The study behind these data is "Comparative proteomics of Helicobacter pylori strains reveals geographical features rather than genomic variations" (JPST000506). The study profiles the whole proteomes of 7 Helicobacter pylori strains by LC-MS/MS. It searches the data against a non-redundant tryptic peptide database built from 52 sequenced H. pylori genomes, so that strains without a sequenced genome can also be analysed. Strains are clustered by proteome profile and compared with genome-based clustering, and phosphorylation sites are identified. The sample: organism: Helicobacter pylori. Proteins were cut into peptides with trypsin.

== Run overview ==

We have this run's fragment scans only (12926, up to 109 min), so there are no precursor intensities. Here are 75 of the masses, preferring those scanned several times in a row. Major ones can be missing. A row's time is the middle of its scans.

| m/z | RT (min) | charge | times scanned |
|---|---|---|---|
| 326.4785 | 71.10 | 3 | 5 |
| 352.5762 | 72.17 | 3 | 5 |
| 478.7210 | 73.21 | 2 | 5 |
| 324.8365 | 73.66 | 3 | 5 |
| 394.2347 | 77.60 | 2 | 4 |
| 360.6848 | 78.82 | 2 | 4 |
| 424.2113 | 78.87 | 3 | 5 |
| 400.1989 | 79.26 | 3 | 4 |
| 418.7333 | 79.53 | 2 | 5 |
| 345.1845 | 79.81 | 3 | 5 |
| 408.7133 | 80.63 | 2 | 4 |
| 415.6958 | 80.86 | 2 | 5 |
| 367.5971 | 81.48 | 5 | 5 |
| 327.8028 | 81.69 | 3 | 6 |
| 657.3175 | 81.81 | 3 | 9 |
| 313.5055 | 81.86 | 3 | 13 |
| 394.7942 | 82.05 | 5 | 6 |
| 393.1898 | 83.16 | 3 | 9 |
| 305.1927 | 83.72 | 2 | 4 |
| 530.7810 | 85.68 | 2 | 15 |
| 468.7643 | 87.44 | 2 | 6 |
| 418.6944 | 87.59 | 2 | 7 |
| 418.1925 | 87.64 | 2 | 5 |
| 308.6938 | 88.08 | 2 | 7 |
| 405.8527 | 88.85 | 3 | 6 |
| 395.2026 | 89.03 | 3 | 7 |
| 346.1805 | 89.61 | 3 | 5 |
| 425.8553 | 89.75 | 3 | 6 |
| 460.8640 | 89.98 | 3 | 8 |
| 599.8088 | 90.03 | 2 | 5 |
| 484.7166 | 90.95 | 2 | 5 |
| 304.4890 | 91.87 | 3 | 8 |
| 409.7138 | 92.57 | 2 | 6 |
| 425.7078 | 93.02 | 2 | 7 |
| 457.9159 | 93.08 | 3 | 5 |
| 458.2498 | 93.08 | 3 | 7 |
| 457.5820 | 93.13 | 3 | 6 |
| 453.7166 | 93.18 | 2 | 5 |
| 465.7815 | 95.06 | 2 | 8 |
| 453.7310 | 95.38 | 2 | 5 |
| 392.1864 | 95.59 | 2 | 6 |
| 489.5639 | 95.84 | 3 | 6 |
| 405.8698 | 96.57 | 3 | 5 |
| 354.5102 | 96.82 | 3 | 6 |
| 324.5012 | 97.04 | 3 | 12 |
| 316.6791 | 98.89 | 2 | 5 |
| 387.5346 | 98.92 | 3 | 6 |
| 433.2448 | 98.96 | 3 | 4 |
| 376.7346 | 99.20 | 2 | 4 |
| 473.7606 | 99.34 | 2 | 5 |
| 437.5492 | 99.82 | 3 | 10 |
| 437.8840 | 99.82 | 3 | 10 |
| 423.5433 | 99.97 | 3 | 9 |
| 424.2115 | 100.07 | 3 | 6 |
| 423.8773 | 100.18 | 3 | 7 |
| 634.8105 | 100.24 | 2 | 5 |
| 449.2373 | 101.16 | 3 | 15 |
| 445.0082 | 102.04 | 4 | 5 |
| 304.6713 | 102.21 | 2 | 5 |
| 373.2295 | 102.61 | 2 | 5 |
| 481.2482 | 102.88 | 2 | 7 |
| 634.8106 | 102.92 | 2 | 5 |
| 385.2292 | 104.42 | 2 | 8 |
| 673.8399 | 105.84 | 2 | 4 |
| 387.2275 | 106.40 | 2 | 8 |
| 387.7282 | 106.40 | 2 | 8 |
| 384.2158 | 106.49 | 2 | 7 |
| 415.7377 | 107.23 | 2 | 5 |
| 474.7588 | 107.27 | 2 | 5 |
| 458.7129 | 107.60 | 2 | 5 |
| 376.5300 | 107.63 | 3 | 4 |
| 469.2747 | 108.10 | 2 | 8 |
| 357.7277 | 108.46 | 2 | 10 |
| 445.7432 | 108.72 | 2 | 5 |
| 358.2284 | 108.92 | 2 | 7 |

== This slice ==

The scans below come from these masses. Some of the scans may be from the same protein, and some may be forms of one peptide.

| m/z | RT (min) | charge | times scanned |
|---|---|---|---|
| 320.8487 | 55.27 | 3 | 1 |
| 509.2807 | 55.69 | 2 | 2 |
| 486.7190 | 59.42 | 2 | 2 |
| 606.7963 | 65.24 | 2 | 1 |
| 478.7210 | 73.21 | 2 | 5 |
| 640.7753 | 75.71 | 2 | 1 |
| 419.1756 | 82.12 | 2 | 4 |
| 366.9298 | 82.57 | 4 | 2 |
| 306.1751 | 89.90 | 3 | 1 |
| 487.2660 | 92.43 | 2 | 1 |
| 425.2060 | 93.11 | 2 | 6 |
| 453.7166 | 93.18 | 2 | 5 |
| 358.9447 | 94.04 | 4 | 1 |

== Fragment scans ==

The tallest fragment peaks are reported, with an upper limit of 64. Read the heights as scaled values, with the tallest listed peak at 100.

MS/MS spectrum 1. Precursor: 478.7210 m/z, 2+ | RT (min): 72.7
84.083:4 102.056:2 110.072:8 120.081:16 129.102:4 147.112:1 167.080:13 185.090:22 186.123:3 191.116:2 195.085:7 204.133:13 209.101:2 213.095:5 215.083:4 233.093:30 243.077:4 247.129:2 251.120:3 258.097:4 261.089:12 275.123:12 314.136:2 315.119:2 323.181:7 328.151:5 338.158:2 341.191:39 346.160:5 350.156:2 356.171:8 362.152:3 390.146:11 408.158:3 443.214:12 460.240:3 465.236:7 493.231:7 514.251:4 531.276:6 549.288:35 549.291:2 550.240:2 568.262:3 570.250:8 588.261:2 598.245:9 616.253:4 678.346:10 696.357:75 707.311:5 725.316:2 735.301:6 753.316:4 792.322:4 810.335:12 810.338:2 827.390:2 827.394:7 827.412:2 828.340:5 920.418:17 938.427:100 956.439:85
Interpreted peaks:
mz,ion
102.056,a1
110.072,imm(H)
120.081,imm(F)
129.102,y1-H2O
147.112,y1
186.123,y2-H2O
195.085,int. HG
204.133,y2
209.101,int. AH
233.093,a2
243.077,b2-H2O
247.129,int. HH-CO
261.089,b2
275.123,int. HH
323.181,y3-H2O
341.191,y3
346.160,int. AHH
356.171,int. FAH
390.146,b3-H2O
408.158,b3
460.240,y4-H2O
493.231,int. FAHH
549.288,y5
588.261,a5
598.245,b5-H2O
616.253,b5
696.357,y6
725.316,a6
735.301,b6-H2O
753.316,b6
792.322,b7-H2O
810.335,b7
827.394,y7
956.439,prec
Top hit: EMFAHHGK (secure, 99%)

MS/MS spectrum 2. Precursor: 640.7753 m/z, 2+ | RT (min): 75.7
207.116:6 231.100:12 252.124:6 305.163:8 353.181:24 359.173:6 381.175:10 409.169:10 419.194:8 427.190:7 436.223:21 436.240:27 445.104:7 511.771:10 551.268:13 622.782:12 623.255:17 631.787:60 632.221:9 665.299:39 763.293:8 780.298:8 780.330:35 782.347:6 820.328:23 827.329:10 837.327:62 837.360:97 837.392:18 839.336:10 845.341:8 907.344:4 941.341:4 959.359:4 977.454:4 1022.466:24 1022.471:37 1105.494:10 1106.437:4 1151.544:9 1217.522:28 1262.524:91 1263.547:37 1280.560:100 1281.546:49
Interpreted peaks:
mz,ion
231.100,a2
305.163,y2-NH3
427.190,b3-NH3
436.223,y3
551.268,y4
665.299,y5
763.293,y6-NH3
780.330,y6
820.328,y7-NH3
827.329,b7-H2O
837.360,y7
845.341,b7
941.341,b8-H2O
959.359,b8
1022.466,y8
1106.437,b9
Top hit: EEK[+57.0215]GDNDNFR (favoured, 70%)

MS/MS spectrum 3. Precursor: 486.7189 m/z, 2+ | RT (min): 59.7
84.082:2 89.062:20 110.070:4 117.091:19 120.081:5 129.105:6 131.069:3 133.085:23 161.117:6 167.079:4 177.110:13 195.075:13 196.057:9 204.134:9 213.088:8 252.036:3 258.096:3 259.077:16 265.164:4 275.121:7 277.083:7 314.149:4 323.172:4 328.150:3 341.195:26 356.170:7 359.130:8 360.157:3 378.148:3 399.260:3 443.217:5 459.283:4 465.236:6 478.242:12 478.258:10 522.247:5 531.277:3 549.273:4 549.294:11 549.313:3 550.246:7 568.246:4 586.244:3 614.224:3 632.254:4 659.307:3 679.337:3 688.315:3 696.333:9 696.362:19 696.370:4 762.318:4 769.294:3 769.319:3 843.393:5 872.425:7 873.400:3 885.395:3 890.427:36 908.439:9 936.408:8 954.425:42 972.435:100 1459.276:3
Relative to scan 1, this peptide measures about 16.00 Da heavier. Recurring here: scan 1's y2, y3, y5 and y6. Shifted by that mass: that scan's b2 to 277.083, b5 to 632.254, b6 to 769.319, y7 to 843.393.
Interpreted peaks:
mz,ion
84.082,imm(K-NH3)
110.070,imm(H)
120.081,imm(F)
129.105,y1-H2O
204.134,y2
213.088,b2-CH4SO
259.077,b2-H2O
277.083,b2
341.195,y3
360.157,b3-CH4SO
478.258,y4
549.294,y5
632.254,b5
679.337,y6-NH3
696.362,y6
769.319,b6
843.393,y7
972.435,prec
Top hit: EM[+15.9949]FAHHGK (secure, 99%)

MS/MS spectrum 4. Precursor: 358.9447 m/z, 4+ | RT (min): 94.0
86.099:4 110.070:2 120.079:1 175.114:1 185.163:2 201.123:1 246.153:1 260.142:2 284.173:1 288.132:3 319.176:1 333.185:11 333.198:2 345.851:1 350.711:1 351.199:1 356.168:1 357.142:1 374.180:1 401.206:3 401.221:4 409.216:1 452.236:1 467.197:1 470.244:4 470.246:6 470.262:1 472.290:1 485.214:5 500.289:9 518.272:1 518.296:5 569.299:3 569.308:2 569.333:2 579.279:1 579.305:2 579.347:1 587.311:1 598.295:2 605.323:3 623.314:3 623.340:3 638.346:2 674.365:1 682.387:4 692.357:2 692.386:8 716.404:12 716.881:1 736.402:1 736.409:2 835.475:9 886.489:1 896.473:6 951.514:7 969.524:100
Interpreted peaks:
mz,ion
86.099,imm(L/I)
110.070,imm(H)
284.173,y2
467.197,b4-H2O
485.214,b4
587.311,y10-NH3^2
598.295,b5
605.323,y5-H2O
623.314,y5
716.881,prec^2
736.409,y6
835.475,y7
Top hit: QNNQIVITTHHK (probable, 90%)

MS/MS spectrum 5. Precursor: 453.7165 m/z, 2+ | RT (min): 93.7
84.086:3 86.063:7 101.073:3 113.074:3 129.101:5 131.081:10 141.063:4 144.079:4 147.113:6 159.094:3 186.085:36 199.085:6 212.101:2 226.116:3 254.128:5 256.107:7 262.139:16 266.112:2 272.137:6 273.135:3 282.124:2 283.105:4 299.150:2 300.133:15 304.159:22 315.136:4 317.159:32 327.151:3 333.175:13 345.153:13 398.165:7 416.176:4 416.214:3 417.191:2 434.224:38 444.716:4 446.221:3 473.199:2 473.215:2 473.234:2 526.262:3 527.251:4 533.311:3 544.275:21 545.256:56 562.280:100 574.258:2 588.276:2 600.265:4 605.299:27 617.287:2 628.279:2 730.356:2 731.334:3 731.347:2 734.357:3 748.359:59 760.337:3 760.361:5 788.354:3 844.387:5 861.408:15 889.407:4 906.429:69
Interpreted peaks:
mz,ion
129.101,y1-H2O
131.081,a1
147.113,y1
159.094,imm(W)
262.139,y2
273.135,y5-NH3^2
317.159,a2
333.175,y3
345.153,b2
416.176,int. QTAD
416.214,y4-H2O
417.191,y4-NH3
434.224,y4
444.716,prec-H2O^2
473.215,b3
544.275,y5-H2O
545.256,y5-NH3
562.280,y5
574.258,b4
628.279,b5-NH3
730.356,y6-H2O
731.334,y6-NH3
748.359,y6
906.429,prec
Top hit: [+57.0215]-TWQTADK (probable, 85%)

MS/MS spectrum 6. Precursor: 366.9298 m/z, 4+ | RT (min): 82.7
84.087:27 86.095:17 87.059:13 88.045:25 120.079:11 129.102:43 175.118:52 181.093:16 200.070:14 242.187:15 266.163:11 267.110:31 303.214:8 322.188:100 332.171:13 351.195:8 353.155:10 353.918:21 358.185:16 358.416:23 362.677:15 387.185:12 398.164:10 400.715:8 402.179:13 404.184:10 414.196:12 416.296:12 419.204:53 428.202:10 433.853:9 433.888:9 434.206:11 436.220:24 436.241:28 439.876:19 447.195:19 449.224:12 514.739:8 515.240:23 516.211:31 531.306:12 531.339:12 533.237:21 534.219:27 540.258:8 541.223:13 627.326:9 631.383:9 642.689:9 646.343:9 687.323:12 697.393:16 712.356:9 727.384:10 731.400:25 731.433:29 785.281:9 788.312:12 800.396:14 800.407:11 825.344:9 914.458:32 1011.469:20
Interpreted peaks:
mz,ion
86.095,imm(L/I)
120.079,imm(F)
175.118,y1
242.187,b2
322.188,y2
362.677,prec-NH3^4
387.185,int. KEE
400.715,b7^2
419.204,y3-NH3
449.224,b8-NH3^2
515.240,b9^2
533.237,y4-H2O
800.407,b7
914.458,b8
1011.469,b9-H2O
Top hit: LKEEKGDNDNFR (secure, 98%)

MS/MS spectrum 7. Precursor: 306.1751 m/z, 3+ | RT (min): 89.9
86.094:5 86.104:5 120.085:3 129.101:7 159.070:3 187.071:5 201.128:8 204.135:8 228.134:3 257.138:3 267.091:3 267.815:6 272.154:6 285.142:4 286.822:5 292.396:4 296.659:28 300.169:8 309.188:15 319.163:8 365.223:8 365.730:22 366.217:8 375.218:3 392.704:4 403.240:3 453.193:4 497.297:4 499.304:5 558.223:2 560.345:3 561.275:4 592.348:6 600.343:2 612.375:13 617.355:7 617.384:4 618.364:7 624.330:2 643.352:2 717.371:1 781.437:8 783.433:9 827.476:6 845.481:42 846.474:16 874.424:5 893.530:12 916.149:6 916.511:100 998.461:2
Interpreted peaks:
mz,ion
86.094,imm(L/I)
187.071,b2
204.135,y2
300.169,prec-H2O^3
309.188,y6^2
319.163,y3
365.730,y7^2
560.345,y5
600.343,y6-NH3
617.355,y6
827.476,y8-H2O
845.481,y8
916.511,prec
Top hit: ADIGIKDGK (probable, 90%)

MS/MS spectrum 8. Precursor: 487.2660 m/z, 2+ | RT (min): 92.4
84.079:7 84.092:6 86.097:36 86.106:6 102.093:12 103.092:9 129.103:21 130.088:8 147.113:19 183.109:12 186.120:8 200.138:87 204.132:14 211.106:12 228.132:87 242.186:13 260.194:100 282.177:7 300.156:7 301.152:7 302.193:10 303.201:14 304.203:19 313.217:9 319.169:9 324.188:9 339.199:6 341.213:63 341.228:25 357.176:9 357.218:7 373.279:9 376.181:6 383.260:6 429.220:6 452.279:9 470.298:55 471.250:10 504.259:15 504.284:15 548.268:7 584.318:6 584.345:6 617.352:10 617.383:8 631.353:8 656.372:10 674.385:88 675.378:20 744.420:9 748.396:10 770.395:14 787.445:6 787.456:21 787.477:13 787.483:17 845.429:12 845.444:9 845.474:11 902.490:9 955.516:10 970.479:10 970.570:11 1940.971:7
Against scan 7, the neutral mass is about 57.01 Da heavier. Recurring here: that scan's y2. Moved by the same mass: that scan's y3 to 376.181, y5 to 617.352, y6 to 674.385, y8 to 902.490.
Interpreted peaks:
mz,ion
84.079,imm(K-NH3)
86.097,imm(L/I)
129.103,y1-H2O
130.088,y1-NH3
147.113,y1
204.132,y2
300.156,b3
357.176,b4
376.181,y3
504.284,y4
617.352,y5
656.372,y6-H2O
674.385,y6
770.395,b7
787.477,y7
902.490,y8
Top hit: ADIGIKD[+57.0215]GK (uncertain, 60%); else ADIGIK[+57.0215]DGK (outside chance, 15%)
Positional isomers that this scan does not fully resolve.

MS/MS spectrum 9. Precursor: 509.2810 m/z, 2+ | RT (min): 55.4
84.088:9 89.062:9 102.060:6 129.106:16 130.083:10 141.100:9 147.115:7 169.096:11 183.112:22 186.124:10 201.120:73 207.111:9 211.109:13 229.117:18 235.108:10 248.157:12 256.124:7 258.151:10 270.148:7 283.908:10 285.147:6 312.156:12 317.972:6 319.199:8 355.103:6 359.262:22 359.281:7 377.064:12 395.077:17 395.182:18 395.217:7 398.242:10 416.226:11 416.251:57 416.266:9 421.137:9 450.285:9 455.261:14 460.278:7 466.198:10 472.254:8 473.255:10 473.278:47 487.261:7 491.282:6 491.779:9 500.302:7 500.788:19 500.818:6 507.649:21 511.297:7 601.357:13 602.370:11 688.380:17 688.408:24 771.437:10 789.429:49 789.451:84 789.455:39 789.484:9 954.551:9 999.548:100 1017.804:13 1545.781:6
Interpreted peaks:
mz,ion
147.115,y1
201.120,a2
211.109,b2-H2O
229.117,b2
248.157,y2
270.148,int. PAT
312.156,b3-H2O
319.199,y3
398.242,y4-H2O
416.251,y4
455.261,int. K[+57.0215]PAT
601.357,y5
688.408,y6
771.437,y7-H2O
789.451,y7
Top hit: EVTSK[+57.0215]PATK (favoured, 75%)

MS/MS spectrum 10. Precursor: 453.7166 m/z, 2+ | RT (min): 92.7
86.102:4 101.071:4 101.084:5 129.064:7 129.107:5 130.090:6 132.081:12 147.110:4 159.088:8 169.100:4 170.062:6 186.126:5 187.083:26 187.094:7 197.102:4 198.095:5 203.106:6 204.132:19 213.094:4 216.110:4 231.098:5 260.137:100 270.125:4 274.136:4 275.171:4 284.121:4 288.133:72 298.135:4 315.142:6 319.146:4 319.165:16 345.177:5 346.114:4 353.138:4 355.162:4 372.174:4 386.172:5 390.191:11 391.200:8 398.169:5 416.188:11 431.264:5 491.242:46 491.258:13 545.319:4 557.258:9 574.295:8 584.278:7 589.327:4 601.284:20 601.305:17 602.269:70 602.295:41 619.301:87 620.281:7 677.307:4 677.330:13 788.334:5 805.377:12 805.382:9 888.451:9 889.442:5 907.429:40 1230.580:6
Interpreted peaks:
mz,ion
101.071,imm(Q)
159.088,imm(W)
204.132,y1
260.137,a2
270.125,b2-H2O
288.133,b2
315.142,int. WQ
319.165,y2
390.191,y3
416.188,b3
491.242,y4
601.284,y5-H2O
602.269,y5-NH3
619.301,y5
805.382,y6
Top hit: TWQTADK[+57.0215] (favoured, 70%)

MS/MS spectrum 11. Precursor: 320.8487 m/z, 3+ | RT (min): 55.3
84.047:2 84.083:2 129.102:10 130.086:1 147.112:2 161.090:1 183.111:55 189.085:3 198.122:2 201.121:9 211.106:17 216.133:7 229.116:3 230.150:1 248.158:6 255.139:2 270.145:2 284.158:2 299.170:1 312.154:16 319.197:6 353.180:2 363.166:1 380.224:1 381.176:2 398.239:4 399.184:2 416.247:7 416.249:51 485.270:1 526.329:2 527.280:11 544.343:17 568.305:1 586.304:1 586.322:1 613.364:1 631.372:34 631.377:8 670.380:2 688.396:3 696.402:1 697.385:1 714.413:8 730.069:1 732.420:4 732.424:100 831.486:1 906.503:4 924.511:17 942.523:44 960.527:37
Interpreted peaks:
mz,ion
129.102,y1-H2O
130.086,y1-NH3
147.112,y1
161.090,int. TS-CO
189.085,int. TS
198.122,int. SK-H2O
201.121,a2
211.106,b2-H2O
216.133,int. SK
229.116,b2
230.150,y2-H2O
248.158,y2
270.145,int. PAT
312.154,b3-H2O
319.197,y3
398.239,y4-H2O
399.184,b4-H2O
416.249,y4
526.329,y5-H2O
527.280,b5-H2O
544.343,y5
613.364,y6-H2O
631.377,y6
714.413,y7-H2O
732.424,y7
831.486,y8
960.527,prec
Top hit: EVTSKPATK (secure, 99%)

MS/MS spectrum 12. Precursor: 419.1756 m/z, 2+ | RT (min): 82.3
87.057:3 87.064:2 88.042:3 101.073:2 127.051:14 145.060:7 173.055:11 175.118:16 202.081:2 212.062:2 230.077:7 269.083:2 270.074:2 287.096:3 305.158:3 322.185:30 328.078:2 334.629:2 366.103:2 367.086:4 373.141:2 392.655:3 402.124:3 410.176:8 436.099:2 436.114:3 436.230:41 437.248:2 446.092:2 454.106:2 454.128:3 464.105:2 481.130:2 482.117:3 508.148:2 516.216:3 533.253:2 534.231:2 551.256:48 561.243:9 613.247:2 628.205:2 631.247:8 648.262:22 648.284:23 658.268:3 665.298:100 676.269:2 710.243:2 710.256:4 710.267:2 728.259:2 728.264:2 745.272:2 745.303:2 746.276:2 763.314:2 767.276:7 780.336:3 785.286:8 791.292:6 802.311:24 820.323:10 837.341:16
Compared with scan 6, this peptide measures about 627.35 Da lighter. Recurring here: that scan's y1 and y2. Moved by the same mass: that scan's b7 to 173.055 (b2 here), b8 to 287.096 (b3 here).
Interpreted peaks:
mz,ion
145.060,a2
173.055,b2
175.118,y1
202.081,int. DN-CO
230.077,int. DN
269.083,b3-H2O
270.074,b3-NH3
287.096,b3
305.158,y2-NH3
322.185,y2
402.124,b4
410.176,prec-H2O^2
436.230,y3
534.231,y4-NH3
551.256,y4
665.298,y5
837.341,prec
Top hit: GDNDNFR (secure, 99%)

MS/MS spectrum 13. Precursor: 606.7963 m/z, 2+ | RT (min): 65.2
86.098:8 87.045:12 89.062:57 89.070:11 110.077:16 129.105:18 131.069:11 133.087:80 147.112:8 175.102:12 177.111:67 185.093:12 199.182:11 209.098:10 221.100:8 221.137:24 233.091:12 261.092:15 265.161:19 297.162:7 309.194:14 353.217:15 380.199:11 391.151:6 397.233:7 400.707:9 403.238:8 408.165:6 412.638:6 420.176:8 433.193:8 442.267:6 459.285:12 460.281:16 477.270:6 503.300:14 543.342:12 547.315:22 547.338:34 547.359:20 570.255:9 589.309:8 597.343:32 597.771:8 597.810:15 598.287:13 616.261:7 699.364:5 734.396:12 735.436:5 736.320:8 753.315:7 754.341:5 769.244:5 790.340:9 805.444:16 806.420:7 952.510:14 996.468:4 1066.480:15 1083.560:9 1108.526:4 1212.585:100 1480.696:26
Relative to scan 1, this peptide measures about 256.15 Da heavier. Shared peaks include scan 1's b2, b3, b5, b6 and y1. Shifted by that mass: scan 1's b7 to 1066.480 (b9 here), y2 to 460.281 (y4 here), y3 to 597.343 (y5 here), y5 to 805.444 (y7 here), y6 to 952.510 (y8 here).
Interpreted peaks:
mz,ion
147.112,y1
233.091,a2
261.092,b2
408.165,b3
460.281,y4
597.343,y5
598.287,prec-NH3^2
616.261,b5
734.396,y6
753.315,b6
805.444,y7
952.510,y8
1066.480,b9
1083.560,y9
Top hit: EMFAHHGK[+57.0215]AK (favoured, 70%)

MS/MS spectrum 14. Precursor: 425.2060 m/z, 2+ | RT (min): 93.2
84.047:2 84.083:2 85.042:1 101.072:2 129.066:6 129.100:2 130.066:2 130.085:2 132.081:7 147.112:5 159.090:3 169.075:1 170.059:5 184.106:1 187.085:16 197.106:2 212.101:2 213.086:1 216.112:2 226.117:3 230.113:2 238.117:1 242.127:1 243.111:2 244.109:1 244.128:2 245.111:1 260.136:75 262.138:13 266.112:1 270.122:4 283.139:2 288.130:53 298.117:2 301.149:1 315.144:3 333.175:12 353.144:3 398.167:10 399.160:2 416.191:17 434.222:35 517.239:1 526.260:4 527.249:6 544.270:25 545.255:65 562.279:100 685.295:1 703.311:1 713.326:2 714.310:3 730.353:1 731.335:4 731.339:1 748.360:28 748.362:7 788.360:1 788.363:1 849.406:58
Relative to scan 5, this peptide measures about 57.02 Da lighter. Shared peaks include scan 5's y1, y2, y3, y4, y5 and y6. Shifted by that mass: that scan's b2 to 288.130, b3 to 416.191, b4 to 517.239.
Interpreted peaks:
mz,ion
129.100,y1-H2O
130.085,y1-NH3
147.112,y1
159.090,imm(W)
212.101,int. QT-H2O
230.113,int. QT
244.128,y2-H2O
245.111,y2-NH3
260.136,a2
262.138,y2
270.122,b2-H2O
283.139,int. QTA-H2O
288.130,b2
301.149,int. QTA
315.144,int. WQ
333.175,y3
399.160,b3-NH3
416.191,b3
434.222,y4
517.239,b4
544.270,y5-H2O
545.255,y5-NH3
562.279,y5
685.295,b6-H2O
730.353,y6-H2O
731.335,y6-NH3
748.362,y6
849.406,prec
Top hit: TWQTADK (secure, 99%)

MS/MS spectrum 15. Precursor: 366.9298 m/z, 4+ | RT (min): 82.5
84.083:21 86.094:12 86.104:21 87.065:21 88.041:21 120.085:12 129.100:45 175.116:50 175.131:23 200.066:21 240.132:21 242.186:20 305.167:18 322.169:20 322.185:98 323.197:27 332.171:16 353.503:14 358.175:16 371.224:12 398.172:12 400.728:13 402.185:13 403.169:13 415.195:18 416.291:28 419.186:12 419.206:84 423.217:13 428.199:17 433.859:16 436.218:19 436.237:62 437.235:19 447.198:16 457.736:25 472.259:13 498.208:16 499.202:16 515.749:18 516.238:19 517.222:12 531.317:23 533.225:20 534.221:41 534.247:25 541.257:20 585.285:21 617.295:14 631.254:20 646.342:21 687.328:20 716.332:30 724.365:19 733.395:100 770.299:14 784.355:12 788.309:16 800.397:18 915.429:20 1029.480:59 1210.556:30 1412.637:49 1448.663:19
The same precursor as scan 6 and at about the same time. Shared peaks include that scan's b2, y1 and y2.
Interpreted peaks:
mz,ion
86.094,imm(L/I)
175.116,y1
242.186,b2
322.185,y2
371.224,b3
415.195,int. KGDN
419.186,y7^2
419.206,y3-NH3
436.237,y3
457.736,b8^2
534.221,y4-NH3
1029.480,b9
Top hit: LKEEKGDNDNFR (secure, 98%)

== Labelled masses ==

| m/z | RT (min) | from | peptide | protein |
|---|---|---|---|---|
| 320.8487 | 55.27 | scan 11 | EVTSKPATK | a variant or close relative of ureB |
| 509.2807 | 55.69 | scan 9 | EVTSK[+57.0215]PATK (uncertain) | a variant or close relative of ureB, if the peptide is right |
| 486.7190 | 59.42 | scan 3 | EM[+15.9949]FAHHGK | ureB |
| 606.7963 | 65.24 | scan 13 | EMFAHHGK[+57.0215]AK (uncertain) | ureB, if the peptide is right |
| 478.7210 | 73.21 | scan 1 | EMFAHHGK | ureB |
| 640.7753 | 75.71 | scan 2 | EEK[+57.0215]GDNDNFR (uncertain) | ureB, if the peptide is right |
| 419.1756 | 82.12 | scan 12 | GDNDNFR | ureB |
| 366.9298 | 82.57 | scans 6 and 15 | LKEEKGDNDNFR | ureB |
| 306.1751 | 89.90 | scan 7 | ADIGIKDGK | ureB |
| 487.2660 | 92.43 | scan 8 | ADIGIKD[+57.0215]GK (uncertain) | ureB, if the peptide is right |
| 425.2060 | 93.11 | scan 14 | TWQTADK | ureB |
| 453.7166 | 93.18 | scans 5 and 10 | [+57.0215]-TWQTADK | ureB |
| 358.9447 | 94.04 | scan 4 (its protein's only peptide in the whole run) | QNNQIVITTHHK | a variant or close relative of mutS2 (rests on one peptide) |

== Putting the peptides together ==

- Scans 1, 3, 5, 6, 7, 11, 12, 14 and 15: 6 peptides of Urease subunit beta (ureB, P69996) or of its close relatives. Scans 2, 8, 9, 10 and 13 may belong here too.